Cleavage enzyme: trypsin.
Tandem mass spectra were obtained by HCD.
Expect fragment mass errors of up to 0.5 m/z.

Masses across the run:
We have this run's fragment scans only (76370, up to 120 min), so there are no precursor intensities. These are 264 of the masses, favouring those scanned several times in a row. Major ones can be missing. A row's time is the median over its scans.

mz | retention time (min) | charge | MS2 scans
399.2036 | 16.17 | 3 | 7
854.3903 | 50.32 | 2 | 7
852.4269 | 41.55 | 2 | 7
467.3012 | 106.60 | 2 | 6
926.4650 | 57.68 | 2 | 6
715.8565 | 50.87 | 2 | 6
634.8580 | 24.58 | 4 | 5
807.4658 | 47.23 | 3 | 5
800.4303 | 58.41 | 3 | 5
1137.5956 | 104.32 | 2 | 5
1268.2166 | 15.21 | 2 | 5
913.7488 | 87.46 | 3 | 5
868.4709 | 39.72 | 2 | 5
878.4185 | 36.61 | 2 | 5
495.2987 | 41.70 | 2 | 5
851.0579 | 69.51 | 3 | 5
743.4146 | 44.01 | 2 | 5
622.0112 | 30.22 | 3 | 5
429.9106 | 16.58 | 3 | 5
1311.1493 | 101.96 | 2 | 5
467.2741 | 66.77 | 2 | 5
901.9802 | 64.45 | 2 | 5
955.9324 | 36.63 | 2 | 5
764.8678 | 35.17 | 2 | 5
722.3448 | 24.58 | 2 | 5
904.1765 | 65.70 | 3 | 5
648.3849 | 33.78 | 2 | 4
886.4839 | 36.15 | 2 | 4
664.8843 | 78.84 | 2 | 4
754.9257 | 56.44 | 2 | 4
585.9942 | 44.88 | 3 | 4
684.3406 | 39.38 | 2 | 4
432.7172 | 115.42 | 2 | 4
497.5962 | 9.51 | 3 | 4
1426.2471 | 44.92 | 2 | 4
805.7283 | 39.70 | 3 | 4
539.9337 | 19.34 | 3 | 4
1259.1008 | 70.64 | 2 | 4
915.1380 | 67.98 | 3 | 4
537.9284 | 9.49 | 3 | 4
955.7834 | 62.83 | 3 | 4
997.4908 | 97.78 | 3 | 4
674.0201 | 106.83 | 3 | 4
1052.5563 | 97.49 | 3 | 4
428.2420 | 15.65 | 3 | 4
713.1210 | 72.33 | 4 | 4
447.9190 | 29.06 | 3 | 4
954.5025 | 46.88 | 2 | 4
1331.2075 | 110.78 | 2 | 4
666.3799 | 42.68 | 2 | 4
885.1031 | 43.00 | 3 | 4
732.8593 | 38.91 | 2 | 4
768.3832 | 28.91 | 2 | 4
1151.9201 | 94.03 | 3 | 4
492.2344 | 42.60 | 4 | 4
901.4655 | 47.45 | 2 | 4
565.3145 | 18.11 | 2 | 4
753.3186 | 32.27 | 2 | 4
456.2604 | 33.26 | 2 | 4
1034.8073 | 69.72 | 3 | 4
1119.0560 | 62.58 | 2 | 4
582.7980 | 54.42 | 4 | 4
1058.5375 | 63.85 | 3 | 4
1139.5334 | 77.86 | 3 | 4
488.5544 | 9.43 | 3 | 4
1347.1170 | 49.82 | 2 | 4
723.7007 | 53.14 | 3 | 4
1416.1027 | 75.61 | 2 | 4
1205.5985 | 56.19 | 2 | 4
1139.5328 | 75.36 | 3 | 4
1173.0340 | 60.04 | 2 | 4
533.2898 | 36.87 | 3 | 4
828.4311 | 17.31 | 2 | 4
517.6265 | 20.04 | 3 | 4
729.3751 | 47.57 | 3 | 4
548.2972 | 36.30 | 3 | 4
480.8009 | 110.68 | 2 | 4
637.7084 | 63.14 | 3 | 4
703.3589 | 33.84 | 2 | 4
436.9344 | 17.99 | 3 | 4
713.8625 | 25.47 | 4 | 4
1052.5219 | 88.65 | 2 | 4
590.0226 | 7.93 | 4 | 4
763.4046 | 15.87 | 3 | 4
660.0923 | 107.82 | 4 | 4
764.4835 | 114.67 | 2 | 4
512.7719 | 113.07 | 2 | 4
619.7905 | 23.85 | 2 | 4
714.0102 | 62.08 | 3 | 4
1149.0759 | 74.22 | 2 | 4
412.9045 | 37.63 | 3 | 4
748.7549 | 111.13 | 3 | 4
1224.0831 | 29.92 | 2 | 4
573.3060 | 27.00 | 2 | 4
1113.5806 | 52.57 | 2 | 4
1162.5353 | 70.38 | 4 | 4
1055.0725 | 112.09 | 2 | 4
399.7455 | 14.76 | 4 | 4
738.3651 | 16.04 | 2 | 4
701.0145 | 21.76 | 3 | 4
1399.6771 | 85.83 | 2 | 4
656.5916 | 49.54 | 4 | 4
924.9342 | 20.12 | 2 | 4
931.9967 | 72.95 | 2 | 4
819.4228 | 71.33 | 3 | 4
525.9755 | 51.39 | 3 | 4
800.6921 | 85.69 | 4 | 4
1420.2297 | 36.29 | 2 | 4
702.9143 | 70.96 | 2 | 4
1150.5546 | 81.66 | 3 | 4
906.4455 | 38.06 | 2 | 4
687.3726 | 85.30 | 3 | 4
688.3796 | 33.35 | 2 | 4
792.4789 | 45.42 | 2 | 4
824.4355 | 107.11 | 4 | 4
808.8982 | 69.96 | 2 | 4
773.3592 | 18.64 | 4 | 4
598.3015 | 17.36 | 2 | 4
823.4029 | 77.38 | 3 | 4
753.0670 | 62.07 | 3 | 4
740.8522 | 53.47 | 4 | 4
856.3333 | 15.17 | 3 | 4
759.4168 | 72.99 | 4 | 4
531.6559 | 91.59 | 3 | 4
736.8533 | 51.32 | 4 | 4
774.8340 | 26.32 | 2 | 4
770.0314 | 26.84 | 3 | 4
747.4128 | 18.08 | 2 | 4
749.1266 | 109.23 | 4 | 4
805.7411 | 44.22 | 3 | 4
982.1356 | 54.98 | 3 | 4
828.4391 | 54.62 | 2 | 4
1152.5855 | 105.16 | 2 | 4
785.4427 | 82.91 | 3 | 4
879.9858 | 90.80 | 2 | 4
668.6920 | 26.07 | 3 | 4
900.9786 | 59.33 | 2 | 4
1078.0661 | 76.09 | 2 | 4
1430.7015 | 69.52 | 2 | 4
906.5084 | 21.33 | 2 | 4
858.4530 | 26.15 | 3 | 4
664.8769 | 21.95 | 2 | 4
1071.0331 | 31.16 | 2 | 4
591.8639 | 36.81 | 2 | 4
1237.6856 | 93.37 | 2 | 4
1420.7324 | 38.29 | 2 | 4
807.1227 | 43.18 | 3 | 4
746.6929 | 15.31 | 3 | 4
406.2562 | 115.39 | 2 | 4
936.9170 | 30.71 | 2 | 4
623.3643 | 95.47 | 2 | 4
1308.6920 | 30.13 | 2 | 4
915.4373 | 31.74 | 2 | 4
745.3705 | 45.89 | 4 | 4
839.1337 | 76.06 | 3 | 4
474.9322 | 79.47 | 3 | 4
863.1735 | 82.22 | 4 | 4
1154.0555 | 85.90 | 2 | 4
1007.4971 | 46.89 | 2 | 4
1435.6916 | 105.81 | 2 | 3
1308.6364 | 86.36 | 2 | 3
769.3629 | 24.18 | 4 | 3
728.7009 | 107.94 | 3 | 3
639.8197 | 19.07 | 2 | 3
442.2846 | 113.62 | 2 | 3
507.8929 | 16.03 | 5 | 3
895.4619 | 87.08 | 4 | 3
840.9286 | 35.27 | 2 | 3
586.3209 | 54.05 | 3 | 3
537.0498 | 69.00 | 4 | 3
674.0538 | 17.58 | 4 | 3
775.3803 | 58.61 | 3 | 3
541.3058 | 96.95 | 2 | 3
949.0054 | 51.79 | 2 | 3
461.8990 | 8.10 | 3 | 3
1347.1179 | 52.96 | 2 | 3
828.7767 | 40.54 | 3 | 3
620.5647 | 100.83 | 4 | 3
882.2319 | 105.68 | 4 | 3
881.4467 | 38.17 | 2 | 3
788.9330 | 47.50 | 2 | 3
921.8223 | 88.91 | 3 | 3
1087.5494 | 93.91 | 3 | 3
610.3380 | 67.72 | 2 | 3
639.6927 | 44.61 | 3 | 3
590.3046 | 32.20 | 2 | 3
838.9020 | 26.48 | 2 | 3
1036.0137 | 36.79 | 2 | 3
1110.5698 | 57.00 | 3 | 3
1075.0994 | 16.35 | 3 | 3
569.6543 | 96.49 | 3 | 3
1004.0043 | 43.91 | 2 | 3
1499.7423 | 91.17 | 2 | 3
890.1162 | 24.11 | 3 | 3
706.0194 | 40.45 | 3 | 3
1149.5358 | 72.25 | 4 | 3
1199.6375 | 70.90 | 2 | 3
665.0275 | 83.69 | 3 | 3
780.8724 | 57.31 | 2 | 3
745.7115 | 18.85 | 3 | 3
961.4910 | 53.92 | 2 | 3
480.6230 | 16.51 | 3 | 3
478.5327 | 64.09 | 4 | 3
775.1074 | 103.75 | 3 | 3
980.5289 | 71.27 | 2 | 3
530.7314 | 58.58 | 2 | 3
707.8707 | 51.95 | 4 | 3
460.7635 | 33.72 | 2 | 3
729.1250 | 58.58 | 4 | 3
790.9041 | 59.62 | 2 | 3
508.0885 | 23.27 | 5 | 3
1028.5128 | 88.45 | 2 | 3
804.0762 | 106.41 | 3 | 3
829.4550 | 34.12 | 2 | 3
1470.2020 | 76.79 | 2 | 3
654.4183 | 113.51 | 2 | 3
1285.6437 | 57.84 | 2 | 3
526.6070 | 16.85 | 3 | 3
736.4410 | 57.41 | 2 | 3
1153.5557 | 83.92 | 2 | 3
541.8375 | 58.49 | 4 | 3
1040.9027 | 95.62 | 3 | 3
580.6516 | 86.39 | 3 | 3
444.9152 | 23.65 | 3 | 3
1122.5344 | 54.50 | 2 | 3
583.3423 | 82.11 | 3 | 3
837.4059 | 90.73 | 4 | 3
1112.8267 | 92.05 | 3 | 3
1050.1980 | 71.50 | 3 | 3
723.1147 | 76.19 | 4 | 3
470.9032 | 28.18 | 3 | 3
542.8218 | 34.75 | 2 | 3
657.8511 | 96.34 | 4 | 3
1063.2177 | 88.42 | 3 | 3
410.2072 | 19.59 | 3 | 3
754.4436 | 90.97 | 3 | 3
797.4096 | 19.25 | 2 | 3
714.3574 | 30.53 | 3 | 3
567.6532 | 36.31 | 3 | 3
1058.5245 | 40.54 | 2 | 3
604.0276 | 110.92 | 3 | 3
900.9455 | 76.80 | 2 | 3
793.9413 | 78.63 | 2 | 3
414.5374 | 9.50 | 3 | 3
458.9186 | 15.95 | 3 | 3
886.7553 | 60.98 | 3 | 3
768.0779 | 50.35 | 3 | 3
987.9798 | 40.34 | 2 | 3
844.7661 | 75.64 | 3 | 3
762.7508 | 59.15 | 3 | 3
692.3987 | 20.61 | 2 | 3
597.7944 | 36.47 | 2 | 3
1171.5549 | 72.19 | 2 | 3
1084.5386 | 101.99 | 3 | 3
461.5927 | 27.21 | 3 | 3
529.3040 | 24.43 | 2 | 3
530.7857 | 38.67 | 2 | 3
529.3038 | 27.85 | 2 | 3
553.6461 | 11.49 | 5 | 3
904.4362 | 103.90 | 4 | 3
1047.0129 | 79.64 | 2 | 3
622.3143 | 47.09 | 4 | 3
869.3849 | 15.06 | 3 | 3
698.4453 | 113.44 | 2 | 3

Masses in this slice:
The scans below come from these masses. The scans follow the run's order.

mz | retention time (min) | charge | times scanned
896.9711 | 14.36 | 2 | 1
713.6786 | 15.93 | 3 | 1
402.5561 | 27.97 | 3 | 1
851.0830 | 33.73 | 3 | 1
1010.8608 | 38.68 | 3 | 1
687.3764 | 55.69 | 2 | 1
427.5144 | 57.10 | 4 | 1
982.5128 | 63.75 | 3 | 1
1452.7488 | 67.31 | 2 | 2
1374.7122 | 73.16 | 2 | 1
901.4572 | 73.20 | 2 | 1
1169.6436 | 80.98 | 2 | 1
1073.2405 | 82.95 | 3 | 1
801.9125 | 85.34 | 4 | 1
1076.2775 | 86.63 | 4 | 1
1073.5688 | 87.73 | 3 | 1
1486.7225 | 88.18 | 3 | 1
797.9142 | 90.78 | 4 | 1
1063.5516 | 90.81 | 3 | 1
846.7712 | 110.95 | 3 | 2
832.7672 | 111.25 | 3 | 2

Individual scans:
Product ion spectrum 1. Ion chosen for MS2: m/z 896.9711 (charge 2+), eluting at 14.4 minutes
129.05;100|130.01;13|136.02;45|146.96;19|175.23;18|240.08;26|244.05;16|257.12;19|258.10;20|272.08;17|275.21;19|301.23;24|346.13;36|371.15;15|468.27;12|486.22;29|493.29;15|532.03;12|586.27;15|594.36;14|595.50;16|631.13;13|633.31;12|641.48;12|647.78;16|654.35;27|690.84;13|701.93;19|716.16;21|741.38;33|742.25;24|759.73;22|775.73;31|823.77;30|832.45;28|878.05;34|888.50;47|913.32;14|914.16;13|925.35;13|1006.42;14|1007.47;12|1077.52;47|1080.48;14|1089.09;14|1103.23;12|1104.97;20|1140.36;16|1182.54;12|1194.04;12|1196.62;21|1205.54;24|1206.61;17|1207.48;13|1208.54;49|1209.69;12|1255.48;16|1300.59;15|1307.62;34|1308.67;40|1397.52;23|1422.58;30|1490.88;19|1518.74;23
Fragment ions: y1 146.96; y2 275.21; y3 346.13; y4 493.29; y5 594.36; y8 1006.42; y9 1077.52; y10 1208.54; y11 1307.62; y11++ 654.35; y12 1422.58; y13++ 775.73; b3 371.15; b4 486.22; b6 716.16; b11 1300.59; b13 1518.74; b14++ 823.77; y1-H2O 129.05; y2-H2O 257.12; y2-NH3 258.10; b4-H2O 468.27; b10-NH3 1182.54; y10 iso1 1209.69
First choice: LEKDVMAQRQTFAQK
Est. probability: 99%
Alternative assignments: none

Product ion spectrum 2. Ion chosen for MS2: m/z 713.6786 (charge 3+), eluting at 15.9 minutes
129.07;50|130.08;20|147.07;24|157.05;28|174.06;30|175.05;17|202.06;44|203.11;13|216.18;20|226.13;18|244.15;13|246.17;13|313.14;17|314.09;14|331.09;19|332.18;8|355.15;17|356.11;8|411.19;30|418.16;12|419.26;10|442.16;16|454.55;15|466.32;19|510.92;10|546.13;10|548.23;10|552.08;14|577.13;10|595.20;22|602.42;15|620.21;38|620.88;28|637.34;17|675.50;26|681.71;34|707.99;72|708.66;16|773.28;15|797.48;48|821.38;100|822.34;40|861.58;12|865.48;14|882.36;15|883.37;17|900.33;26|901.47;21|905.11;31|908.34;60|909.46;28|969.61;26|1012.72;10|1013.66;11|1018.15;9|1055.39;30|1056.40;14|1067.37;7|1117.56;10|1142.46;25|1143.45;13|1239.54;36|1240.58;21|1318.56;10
Fragment ions: y1 147.07; y2 246.17; y4 466.32; y5 595.20; y7 821.38; y8 908.34; y9 1055.39; y11 1239.54; y11++ 620.21; y14++ 797.48; y15++ 861.58; y16++ 905.11; y17++ 969.61; b2 202.06; b3 331.09; b4 418.16; b5 546.13; b8 900.33; b12 1318.56; b14++ 773.28; y1-H2O 129.07; b8-H2O 882.36; b8-NH3 883.37; b10-NH3 1067.37; a2 174.06; b3-H2O or b6-H2O++ 313.14; y7++ or b11+++ 411.19; y7 iso1 822.34; y8 iso1 909.46; y9 iso1 1056.40; y11 iso1 1240.58
First choice: NSESKPKEP(+15.99)AFSPEEGYVK
Est. probability: 70%
Alternative assignments: none

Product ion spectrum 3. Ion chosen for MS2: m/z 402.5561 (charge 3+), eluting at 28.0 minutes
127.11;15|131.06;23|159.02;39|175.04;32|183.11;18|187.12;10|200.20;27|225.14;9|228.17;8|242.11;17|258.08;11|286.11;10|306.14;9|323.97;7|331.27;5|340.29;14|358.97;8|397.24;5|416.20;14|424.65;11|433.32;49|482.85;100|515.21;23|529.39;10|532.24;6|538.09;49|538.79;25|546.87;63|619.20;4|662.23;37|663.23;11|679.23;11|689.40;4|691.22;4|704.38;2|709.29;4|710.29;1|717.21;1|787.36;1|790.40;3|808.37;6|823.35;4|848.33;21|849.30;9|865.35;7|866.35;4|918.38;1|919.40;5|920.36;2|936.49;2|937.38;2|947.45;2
Fragment ions: y1 175.04; y4 532.24; y5 679.23; y5++ 340.29; y6 865.35; y6++ 433.32; y7++ 482.85; y8++ 546.87; b2 242.11; y4-NH3 515.21; y6-NH3 848.33; b2-NH3 225.14; y4-NH3++ or y4-H2O++ 258.08; immonium W 159.02; y6-NH3 iso1 849.30; y6 iso1 866.35
First choice: IQVWFSNRR
Est. probability: 99%
Alternative assignments: none

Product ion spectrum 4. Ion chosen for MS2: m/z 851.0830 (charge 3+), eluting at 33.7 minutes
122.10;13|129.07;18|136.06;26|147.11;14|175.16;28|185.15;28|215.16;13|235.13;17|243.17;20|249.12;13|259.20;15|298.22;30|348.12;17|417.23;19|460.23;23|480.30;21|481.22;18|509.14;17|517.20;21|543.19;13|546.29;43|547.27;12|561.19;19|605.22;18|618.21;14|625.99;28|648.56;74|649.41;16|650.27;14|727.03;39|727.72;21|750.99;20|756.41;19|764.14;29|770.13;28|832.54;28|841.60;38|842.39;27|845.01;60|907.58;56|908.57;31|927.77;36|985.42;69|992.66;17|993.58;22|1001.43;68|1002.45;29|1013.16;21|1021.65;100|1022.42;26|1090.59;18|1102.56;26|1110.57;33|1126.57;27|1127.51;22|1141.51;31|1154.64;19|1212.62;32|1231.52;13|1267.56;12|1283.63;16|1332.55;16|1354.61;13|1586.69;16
Fragment ions: y1 175.16; y4 517.20; y4++ 259.20; y13++ 756.41; y16++ 927.77; y18++ 1021.65; y19+++ 727.03; y20++ 1154.64; b2 243.17; b4 509.14; b20++ 1110.57; a2 215.16; p-H2O+++ 845.01
First choice: LEEHGMTQLGENHDITLDVSRR via the M+1 peak
Est. probability: 85%
Alternative assignments: none

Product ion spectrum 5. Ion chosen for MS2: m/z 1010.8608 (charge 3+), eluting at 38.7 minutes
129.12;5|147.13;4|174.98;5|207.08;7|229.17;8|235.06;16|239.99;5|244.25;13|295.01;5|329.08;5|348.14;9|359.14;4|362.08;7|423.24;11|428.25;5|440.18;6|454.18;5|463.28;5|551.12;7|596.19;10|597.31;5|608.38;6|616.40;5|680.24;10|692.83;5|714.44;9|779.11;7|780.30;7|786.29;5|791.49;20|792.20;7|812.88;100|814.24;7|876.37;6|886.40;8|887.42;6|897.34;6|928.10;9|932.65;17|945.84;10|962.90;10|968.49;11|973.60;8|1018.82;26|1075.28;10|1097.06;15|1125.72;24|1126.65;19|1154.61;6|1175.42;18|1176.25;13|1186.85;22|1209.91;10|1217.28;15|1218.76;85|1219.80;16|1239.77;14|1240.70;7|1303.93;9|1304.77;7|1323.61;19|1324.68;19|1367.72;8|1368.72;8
Fragment ions: y1 147.13; y17++ 932.65; y18++ 968.49; y19++ 1018.82; y20++ 1075.28; y21++ 1125.72; y22++ 1175.42; y23++ 1239.77; y24++ 1303.93; y25++ 1367.72; b2 295.01; b3 423.24; b4 551.12; b5 680.24; b21++ 1154.61; y1-H2O 129.12; y3-H2O 329.08; y9-H2O 973.60
First choice: M(+15.99)FQQEVTITAPNGLHTRPAAQFVKEAK via the M+2 peak
Est. probability: 90%
Alternative assignments: none

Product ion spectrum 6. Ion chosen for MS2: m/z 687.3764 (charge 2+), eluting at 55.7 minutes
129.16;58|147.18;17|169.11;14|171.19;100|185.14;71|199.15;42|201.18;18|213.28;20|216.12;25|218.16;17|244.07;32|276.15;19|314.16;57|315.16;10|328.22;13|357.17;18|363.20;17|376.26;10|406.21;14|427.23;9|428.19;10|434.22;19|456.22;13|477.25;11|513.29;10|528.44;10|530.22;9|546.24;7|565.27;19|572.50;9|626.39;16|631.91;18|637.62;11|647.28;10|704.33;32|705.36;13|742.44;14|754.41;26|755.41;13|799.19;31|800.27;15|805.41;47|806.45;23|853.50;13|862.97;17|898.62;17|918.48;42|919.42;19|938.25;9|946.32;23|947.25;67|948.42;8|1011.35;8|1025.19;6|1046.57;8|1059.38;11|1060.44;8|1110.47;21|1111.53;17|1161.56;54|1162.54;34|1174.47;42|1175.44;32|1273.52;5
Fragment ions: y1 147.18; y2 218.16; y4 406.21; y5 477.25; y7 647.28; y8 704.33; y9 805.41; y10 918.48; y11 1046.57; y12 1161.56; b2 213.28; b3 328.22; b4 456.22; y1-H2O 129.16; y2-NH3 201.18; a2 185.14; a4 428.19; y8 iso1 705.36; y9 iso1 806.45; y10 iso1 919.42; y12 iso1 1162.54
First choice: VIN(+0.98)QLTGGLAGMAK
Est. probability: 99%
Alternative assignments: none

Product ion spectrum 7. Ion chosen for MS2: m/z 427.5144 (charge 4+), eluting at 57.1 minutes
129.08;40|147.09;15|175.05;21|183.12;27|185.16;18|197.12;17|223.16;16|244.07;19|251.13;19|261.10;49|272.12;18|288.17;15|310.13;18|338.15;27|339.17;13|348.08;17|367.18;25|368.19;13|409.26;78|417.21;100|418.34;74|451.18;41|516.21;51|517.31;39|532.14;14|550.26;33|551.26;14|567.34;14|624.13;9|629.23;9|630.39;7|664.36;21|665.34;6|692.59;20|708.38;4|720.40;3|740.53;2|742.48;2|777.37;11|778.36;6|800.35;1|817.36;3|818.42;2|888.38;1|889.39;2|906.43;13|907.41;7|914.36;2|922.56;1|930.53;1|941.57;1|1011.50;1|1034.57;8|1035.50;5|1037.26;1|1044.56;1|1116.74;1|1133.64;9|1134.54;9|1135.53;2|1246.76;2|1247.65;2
Fragment ions: y1 175.05; y2 288.17; y3 451.18; y4 550.26; y5 664.36; y6 777.37; y7 906.43; y8 1034.57; y9 1133.64; y9++ 567.34; y10 1246.76; y10++ 624.13; y11++ 692.59; b8 930.53; b11++ 629.23; a2 183.12; y13+++ or y4-H2O 532.14; y4 iso1 551.26; y5 iso1 665.34; y6 iso1 778.36; y7 iso1 907.41; y8 iso1 1035.50
First choice: LPIHIVKELNVYLR
Est. probability: 99%
Alternative assignments: none

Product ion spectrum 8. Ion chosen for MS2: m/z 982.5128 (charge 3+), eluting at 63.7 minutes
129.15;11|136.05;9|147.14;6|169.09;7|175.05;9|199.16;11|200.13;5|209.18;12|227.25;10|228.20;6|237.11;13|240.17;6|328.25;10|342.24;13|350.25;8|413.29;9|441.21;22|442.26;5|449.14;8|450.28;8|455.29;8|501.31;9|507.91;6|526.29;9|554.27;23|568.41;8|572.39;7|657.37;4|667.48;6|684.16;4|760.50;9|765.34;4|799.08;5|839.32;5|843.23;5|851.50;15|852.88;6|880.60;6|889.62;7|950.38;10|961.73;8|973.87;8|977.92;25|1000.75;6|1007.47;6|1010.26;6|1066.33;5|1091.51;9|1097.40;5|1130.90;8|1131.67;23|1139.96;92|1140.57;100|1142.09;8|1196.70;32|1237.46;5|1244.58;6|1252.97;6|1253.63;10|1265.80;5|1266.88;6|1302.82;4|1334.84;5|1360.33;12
Fragment ions: none made
First choice: unassigned

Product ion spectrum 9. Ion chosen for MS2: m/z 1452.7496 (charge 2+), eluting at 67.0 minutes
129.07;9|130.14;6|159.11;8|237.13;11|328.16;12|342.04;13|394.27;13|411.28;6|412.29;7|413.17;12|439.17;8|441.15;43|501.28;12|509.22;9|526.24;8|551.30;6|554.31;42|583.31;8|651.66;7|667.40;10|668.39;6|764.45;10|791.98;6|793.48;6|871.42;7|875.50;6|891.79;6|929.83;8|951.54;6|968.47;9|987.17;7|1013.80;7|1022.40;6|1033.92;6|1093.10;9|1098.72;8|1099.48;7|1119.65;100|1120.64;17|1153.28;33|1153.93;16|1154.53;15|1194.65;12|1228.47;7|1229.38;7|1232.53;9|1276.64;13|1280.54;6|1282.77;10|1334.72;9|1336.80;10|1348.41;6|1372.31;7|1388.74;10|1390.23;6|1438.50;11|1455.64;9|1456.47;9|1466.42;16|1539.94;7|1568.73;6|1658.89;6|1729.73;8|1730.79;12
Fragment ions: y5 501.28; y15 1729.73; y17++ 987.17; y18++ 1022.40; y20++ 1119.65; y22++ 1232.53; b3 342.04; b4 441.15; b5 554.31; b6 667.40; b7 764.45; a4 413.17; a5 526.24; immonium W 159.11
First choice: ILDVLIPPAKN(+0.98)NWGQTEQQQEPSAAR
Est. probability: 15%
Alternative assignments: ILDVLIPPAKNNWGQTEQQQ(+0.98)EPSAAR [15%]; ILDVLIPPAKNNWGQTEQ(+0.98)QQEPSAAR [10%]; ILDVLIPPAKNNWGQTEQQ(+0.98)QEPSAAR [10%]

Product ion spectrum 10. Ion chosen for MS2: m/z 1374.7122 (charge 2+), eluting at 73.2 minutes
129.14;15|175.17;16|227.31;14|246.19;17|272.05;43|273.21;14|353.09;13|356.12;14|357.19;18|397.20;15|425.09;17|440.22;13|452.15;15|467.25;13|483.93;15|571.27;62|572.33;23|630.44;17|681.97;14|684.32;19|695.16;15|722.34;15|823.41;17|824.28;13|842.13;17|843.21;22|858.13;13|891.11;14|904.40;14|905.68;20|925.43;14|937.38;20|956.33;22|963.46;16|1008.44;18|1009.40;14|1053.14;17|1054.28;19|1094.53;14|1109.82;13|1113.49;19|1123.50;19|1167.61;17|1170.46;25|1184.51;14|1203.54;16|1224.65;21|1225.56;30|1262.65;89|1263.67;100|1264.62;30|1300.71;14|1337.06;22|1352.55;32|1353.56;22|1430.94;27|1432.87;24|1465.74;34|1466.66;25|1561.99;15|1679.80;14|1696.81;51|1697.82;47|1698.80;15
Fragment ions: y2 246.19; y6 722.34; y8 937.38; y9 1008.44; y10 1123.50; y11 1224.65; y12 1352.55; y13 1465.74; y15 1679.80; b12 1170.46; y1-H2O 129.14; y3-H2O 356.12; y3-NH3 357.19; b4-H2O 353.09; b5-H2O 452.15; b8-NH3 695.16; a8 684.32; y7 or b9-H2O 823.41; y9 iso1 1009.40; y12 iso1 1353.56; y13 iso1 1466.66
First choice: LVGTVNAGEEVTLLQTDANTNYAQVK
Est. probability: 90%
Alternative assignments: none

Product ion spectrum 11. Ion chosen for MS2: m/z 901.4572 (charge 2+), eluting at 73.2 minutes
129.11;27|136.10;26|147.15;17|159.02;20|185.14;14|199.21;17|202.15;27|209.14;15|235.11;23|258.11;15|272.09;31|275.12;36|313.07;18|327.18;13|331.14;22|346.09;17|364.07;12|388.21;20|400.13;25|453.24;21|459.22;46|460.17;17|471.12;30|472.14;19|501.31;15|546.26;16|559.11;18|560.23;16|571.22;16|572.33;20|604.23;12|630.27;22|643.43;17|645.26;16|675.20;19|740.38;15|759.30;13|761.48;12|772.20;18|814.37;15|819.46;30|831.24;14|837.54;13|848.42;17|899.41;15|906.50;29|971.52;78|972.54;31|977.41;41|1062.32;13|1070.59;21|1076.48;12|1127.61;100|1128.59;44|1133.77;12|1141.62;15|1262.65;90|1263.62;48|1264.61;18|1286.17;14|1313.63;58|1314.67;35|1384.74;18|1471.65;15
Fragment ions: none made
First choice: unidentified

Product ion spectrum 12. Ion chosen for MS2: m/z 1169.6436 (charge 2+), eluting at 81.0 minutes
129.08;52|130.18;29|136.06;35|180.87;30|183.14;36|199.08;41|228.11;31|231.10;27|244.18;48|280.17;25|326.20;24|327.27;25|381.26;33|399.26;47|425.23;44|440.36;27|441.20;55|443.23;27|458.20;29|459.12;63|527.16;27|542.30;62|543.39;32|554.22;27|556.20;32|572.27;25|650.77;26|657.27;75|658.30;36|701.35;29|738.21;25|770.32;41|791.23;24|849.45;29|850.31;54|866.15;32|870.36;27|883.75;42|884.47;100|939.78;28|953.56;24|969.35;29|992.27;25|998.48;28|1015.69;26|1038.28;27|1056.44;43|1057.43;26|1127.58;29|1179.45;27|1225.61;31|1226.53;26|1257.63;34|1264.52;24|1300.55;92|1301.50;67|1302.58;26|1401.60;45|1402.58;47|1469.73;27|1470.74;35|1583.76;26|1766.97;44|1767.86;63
Fragment ions: y2 244.18; y5 542.30; y6 657.27; y7 770.32; y10++ 556.20; y13 1469.73; y16 1766.97; y16++ 884.47; b4 443.23; b5 572.27; b9 998.48; b10 1127.58; y1-H2O 129.08; b4-H2O 425.23; b5-H2O 554.22; b7-H2O 738.21; y6 iso1 658.30
First choice: IDITEPSIEETVQIIN(+0.98)GLKPK
Est. probability: 95%
Alternative assignments: none

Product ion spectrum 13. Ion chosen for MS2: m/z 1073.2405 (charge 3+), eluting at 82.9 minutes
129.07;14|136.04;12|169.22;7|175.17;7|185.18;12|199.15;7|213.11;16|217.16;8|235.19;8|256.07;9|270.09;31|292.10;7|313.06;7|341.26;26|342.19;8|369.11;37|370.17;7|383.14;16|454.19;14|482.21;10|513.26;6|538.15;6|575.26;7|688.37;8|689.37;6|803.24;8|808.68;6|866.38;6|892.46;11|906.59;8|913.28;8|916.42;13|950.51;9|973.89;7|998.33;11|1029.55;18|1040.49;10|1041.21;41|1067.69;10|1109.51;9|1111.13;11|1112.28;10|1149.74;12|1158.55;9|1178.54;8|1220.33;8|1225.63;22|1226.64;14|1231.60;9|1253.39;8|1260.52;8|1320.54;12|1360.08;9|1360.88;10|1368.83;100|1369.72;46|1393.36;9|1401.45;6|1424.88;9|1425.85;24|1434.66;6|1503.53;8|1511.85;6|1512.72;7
Fragment ions: y6 575.26; y7 688.37; y8 803.24; y9 916.42; y10 1029.55; y12 1225.63; y18++ 906.59; y20++ 1041.21; y25++ 1320.54; y26++ 1368.83; y27+++ 950.51; y29++ 1503.53; b2 213.11; b3 270.09; b4 369.11; b5 482.21; y1-H2O 129.07; a4 341.26; a2 or b4++ 185.18; b4 iso1 370.17; y12 iso1 1226.64
First choice: LVGVIPEDQSVLRASNQGEPVILDINADAGK
Est. probability: 90%
Alternative assignments: none

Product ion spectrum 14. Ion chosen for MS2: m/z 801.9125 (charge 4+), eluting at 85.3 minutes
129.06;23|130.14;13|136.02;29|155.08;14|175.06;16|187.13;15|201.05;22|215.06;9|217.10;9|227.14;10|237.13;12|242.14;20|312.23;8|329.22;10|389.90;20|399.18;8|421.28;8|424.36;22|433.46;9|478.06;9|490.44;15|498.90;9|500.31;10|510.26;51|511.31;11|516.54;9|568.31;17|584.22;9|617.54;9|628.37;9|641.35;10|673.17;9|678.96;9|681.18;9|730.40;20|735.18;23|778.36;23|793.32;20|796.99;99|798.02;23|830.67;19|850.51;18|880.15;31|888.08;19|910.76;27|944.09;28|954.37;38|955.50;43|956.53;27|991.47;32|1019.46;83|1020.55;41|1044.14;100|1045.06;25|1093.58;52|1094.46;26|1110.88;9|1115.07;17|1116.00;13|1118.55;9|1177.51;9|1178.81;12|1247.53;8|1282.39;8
Fragment ions: y1 175.06; y3 421.28; y4 568.31; y5 681.18; y6 778.36; y6++ 389.90; y7++ 433.46; y9 1019.46; y10 1118.55; y11 1247.53; y22++ 1282.39; y25+++ 955.50; b14++ 830.67; b15++ 880.15; b16++ 944.09; b18++ 1044.14; b19++ 1093.58; y9++ or b5-NH3 510.26; y9 iso1 1020.55
First choice: KVNNADDFPNLFRQVQAEVPGSPIFVM(+15.99)R
Est. probability: 99%
Alternative assignments: none

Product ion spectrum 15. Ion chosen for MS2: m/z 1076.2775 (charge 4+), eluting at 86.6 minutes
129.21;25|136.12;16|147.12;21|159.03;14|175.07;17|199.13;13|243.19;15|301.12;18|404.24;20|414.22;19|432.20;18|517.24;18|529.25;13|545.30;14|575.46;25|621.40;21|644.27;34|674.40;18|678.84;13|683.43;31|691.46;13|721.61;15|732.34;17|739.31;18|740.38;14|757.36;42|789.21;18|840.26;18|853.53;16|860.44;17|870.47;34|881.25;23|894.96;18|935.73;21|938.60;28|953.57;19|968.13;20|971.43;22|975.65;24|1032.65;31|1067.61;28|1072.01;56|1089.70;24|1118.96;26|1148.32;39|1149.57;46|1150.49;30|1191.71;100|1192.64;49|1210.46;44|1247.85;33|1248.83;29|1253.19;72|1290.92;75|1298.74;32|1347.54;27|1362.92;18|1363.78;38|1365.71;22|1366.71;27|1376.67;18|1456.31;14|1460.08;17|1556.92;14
Fragment ions: y1 147.12; y5 621.40; y7 881.25; y8 938.60; y10 1149.57; y10++ 575.46; y18++ 1089.70; y20++ 1191.71; y21++ 1247.85; y22++ 1298.74; y30+++ 1148.32; y32+++ 1253.19; y33+++ 1290.92; y35+++ 1347.54; y36+++ 1376.67; b2 175.07; b5 432.20; b6 545.30; b7 674.40; b8 860.44; b14++ 732.34; b16++ 853.53; b21++ 1118.96; y2-NH3 243.19; b4-H2O 301.12; b5-H2O 414.22; a5 404.24; a6 517.24; immonium Y 136.12; immonium W 159.03; y10 iso1 1150.49
First choice: SSSGLLEWDSKSDALETLGFLNHYQMKNPNGPYPYTLK via the M+1 peak
Est. probability: 80%
Alternative assignments: none

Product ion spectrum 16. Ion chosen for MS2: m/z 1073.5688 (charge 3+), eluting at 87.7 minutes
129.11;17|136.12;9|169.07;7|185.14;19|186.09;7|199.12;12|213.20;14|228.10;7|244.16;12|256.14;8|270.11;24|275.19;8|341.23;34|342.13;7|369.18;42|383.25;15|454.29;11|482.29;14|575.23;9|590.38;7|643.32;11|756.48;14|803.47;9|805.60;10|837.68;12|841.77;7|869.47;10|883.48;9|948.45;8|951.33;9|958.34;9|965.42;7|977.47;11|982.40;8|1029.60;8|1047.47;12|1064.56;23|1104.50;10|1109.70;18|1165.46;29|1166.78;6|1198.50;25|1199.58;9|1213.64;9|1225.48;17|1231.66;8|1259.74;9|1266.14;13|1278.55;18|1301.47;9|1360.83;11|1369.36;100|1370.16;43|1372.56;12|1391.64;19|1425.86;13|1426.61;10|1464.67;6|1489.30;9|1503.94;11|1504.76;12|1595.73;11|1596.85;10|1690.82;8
Relative to scan 13, the neutral mass is about 0.98 Da heavier. Recurring here: that scan's b3, b4, b5, y6, y8, y10, y12 and y29++.
Fragment ions: y3 275.19; y6 575.23; y8 803.47; y10 1029.60; y12 1225.48; y23++ 1198.50; y24+++ 837.68; y26++ 1369.36; y27++ 1425.86; y29++ 1503.94; b2 213.20; b3 270.11; b4 369.18; b5 482.29; b24++ 1266.14; a2 185.14; a4 341.23; a5 454.29
First choice: LVGVIPEDQSVLRASN(+0.98)QGEPVILDINADAGK
Est. probability: 50%
Alternative assignments: LVGVIPEDQSVLRASNQ(+0.98)GEPVILDINADAGK [25%]; LVGVIPEDQ(+0.98)SVLRASNQGEPVILDINADAGK [5%]

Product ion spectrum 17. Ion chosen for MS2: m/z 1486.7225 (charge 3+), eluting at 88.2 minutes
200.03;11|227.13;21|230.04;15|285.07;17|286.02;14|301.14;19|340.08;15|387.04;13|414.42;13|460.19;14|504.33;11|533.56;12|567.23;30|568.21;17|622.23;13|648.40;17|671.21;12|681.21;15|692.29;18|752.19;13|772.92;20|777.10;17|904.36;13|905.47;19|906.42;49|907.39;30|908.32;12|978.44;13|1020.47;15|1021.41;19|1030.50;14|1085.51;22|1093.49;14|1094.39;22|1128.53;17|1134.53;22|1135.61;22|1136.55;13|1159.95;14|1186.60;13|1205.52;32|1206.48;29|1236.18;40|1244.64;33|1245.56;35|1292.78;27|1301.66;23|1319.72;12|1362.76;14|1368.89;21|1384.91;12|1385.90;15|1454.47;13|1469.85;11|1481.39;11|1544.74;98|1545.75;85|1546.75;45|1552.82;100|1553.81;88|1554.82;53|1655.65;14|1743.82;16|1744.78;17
Fragment ions: y4 567.23; y7 906.42; y8 1020.47; y9 1134.53; y10 1205.52; y13 1544.74; y13++ 772.92; y15 1743.82; y20++ 1135.61; b3 285.07; b10 1093.49; b18++ 1030.50; b19++ 1094.39; b22++ 1244.64; b7-H2O 681.21; y19++ or b19-H2O++ 1085.51; y7 iso1 907.39; y10 iso1 1206.48; y13 iso1 1545.75; y15 iso1 1744.78
First choice: VGQIDGEAWHQFSQQYNAQTQALLAQPEIANNPELYQEK via the M+1 peak
Est. probability: 75%
Alternative assignments: none

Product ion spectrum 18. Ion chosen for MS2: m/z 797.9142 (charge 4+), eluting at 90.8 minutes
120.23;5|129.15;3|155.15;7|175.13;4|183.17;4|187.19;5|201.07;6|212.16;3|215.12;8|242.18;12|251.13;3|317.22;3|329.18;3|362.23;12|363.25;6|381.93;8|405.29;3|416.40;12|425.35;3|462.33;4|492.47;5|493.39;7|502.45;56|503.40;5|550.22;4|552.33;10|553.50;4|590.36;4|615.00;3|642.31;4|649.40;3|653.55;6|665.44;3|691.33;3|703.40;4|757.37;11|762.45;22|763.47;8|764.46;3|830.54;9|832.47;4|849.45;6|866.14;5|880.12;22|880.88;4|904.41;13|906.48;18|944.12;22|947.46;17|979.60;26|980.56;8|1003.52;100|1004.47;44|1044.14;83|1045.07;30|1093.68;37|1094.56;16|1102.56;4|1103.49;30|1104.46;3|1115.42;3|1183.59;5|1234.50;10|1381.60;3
Relative to scan 14, this peptide measures about 15.99 Da lighter. Recurring here: that scan's b14++, b16++, b18++, b19++ and y1. Moved by the same mass, divided by the ion's charge: scan 14's y3 to 405.29, y4 to 552.33, y5 to 665.44, y6 to 762.45, y7++ to 425.35.
Fragment ions: y1 175.13; y3 405.29; y4 552.33; y5 665.44; y6 762.45; y7 849.45; y7++ 425.35; y8 906.48; y9 1003.52; y9++ 502.45; y10 1102.56; b6 642.31; b7 757.37; b8 904.41; b10 1115.42; b11++ 615.00; b14++ 830.54; b16++ 944.12; b17++ 979.60; b18++ 1044.14; b19++ 1093.68; y7-NH3 832.47; b15++ or b24+++ 880.12; immonium F 120.23; y4 iso1 553.50; y6 iso1 763.47; y9 iso1 1004.47
First choice: KVNNADDFPNLFRQVQAEVPGSPIFVMR
Est. probability: 99%
Alternative assignments: none

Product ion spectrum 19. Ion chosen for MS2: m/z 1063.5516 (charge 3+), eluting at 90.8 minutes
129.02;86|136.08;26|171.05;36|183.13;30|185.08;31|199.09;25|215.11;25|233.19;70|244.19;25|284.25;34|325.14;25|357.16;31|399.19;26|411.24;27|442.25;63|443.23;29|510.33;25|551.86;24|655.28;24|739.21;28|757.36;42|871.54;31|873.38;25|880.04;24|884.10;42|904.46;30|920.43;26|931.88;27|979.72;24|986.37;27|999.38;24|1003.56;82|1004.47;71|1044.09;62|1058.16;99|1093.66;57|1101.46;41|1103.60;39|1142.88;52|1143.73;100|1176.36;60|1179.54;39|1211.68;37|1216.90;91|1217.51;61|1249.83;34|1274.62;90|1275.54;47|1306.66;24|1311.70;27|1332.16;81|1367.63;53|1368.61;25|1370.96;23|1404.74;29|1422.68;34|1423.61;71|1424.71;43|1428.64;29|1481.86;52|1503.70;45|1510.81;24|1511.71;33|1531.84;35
Same neutral mass as scan 18, at another charge and at about the same time. Shared peaks include that scan's b7, b8, b17++, b18++, b19++ and y9.
Fragment ions: y9 1003.56; y10++ 551.86; y21++ 1216.90; y22++ 1274.62; y23++ 1332.16; y24++ 1367.63; b7 757.36; b8 904.46; b13 1531.84; b17++ 979.72; b18++ 1044.09; b19++ 1093.66; y9-NH3 986.37; b3-NH3 325.14; b5-NH3 510.33; b7-H2O 739.21; b15++ or b24+++ 880.04
First choice: KVNNADDFPNLFRQVQAEVPGSPIFVMR
Est. probability: 90%
Alternative assignments: none

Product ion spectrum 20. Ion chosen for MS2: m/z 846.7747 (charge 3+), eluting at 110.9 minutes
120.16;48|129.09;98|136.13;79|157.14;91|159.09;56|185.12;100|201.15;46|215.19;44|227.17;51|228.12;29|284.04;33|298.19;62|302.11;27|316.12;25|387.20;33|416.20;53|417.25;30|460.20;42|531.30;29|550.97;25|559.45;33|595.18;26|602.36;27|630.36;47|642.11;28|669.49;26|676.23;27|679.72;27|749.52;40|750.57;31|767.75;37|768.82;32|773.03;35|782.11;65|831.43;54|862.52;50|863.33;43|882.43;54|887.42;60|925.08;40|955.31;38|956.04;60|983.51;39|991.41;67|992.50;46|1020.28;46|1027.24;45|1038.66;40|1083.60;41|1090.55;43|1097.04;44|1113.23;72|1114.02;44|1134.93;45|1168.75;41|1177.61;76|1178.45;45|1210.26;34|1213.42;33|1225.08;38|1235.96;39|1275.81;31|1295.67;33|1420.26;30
Fragment ions: y2++ 159.09; y3 416.20; y4 531.30; y5 602.36; y5++ 302.11; y6 749.52; y7 862.52; y8 991.41; y9 1090.55; y10 1177.61; y12+++ 460.20; y14++ 782.11; y15++ 831.43; y16++ 882.43; y17++ 955.31; y18++ 1020.28; y20++ 1113.23; y22++ 1213.42; b2 185.12; y1-H2O 129.09; a2 157.14; immonium F 120.16; y8 iso1 992.50; y10 iso1 1178.45
First choice: LAEGEEFTVGQSISVELFADVK(+42.01)K
Est. probability: 70%
Alternative assignments: none

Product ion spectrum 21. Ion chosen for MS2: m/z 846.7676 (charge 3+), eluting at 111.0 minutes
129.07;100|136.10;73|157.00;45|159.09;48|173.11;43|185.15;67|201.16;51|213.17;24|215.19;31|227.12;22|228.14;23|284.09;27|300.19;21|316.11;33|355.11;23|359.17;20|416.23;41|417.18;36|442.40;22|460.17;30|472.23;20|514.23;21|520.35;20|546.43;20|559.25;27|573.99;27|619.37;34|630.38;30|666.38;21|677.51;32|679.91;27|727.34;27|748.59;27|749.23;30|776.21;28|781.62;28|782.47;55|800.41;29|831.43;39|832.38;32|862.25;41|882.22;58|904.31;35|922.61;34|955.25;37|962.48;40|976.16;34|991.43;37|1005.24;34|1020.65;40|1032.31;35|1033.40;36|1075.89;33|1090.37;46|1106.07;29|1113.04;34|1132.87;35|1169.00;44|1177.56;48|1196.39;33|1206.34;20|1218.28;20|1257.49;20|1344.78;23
Fragment ions: y2++ 159.09; y3 416.23; y6 749.23; y8 991.43; y10 1177.56; y12+++ 460.17; y14++ 781.62; y15++ 831.43; y16++ 882.22; y17++ 955.25; y20++ 1113.04; b2 185.15; b7 776.21; b10 1033.40; b22++ 1196.39; y1-H2O 129.07; y2-NH3 300.19; y4-NH3 514.23; a2 157.00; a5 472.23
First choice: LAEGEEFTVGQSISVELFADVK(+42.01)K
Est. probability: 80%
Alternative assignments: none

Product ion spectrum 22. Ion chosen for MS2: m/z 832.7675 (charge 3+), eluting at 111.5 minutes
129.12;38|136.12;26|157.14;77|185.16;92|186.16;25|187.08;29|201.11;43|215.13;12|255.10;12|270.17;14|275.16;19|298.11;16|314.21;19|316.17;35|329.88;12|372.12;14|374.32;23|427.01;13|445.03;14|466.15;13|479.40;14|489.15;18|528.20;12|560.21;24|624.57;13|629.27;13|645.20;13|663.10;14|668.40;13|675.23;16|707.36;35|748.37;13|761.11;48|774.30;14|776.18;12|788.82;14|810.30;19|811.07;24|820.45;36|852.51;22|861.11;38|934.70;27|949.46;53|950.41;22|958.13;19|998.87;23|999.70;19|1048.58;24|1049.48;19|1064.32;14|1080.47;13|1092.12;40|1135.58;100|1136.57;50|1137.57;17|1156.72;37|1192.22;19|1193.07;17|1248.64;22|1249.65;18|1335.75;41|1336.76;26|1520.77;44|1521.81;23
Fragment ions: y2 275.16; y3 374.32; y5 560.21; y6 707.36; y7 820.45; y8 949.46; y9 1048.58; y10 1135.58; y11 1248.64; y12 1335.75; y12++ 668.40; y14 1520.77; y14++ 761.11; y15++ 810.30; y16++ 861.11; y17++ 934.70; y18++ 998.87; y20++ 1092.12; y21++ 1156.72; y22++ 1192.22; b2 185.16; b3 314.21; b6 629.27; b7 776.18; b15++ 774.30; y1-H2O 129.12; a2 157.14; y8 iso1 950.41; y9 iso1 1049.48; y10 iso1 1136.57; y11 iso1 1249.65; y12 iso1 1336.76; y14 iso1 1521.81
First choice: LAEGEEFTVGQSISVELFADVKK
Est. probability: 99%
Alternative assignments: none

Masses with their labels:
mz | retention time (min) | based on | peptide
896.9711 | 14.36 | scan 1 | LEKDVMAQRQTFAQK
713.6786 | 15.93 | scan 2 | NSESKPKEP(+15.99)AFSPEEGYVK (uncertain)
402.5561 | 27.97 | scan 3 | IQVWFSNRR
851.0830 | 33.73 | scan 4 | LEEHGMTQLGENHDITLDVSRR via the M+1 peak
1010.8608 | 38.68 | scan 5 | M(+15.99)FQQEVTITAPNGLHTRPAAQFVKEAK via the M+2 peak
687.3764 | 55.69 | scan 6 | VIN(+0.98)QLTGGLAGMAK
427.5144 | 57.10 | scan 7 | LPIHIVKELNVYLR
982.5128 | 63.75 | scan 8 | unknown
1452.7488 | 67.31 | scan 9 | ILDVLIPPAKN(+0.98)NWGQTEQQQEPSAAR (only a guess)
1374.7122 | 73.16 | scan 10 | LVGTVNAGEEVTLLQTDANTNYAQVK
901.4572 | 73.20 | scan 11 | unknown
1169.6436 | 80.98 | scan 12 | IDITEPSIEETVQIIN(+0.98)GLKPK
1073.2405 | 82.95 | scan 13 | LVGVIPEDQSVLRASNQGEPVILDINADAGK
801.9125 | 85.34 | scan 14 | KVNNADDFPNLFRQVQAEVPGSPIFVM(+15.99)R
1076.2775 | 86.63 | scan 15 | SSSGLLEWDSKSDALETLGFLNHYQMKNPNGPYPYTLK via the M+1 peak (uncertain)
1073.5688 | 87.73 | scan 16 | LVGVIPEDQSVLRASN(+0.98)QGEPVILDINADAGK (site uncertain)
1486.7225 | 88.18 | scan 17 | VGQIDGEAWHQFSQQYNAQTQALLAQPEIANNPELYQEK via the M+1 peak (uncertain)
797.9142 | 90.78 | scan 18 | KVNNADDFPNLFRQVQAEVPGSPIFVMR
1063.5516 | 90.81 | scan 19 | KVNNADDFPNLFRQVQAEVPGSPIFVMR
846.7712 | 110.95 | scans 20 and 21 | LAEGEEFTVGQSISVELFADVK(+42.01)K (uncertain)
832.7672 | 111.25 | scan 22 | LAEGEEFTVGQSISVELFADVKK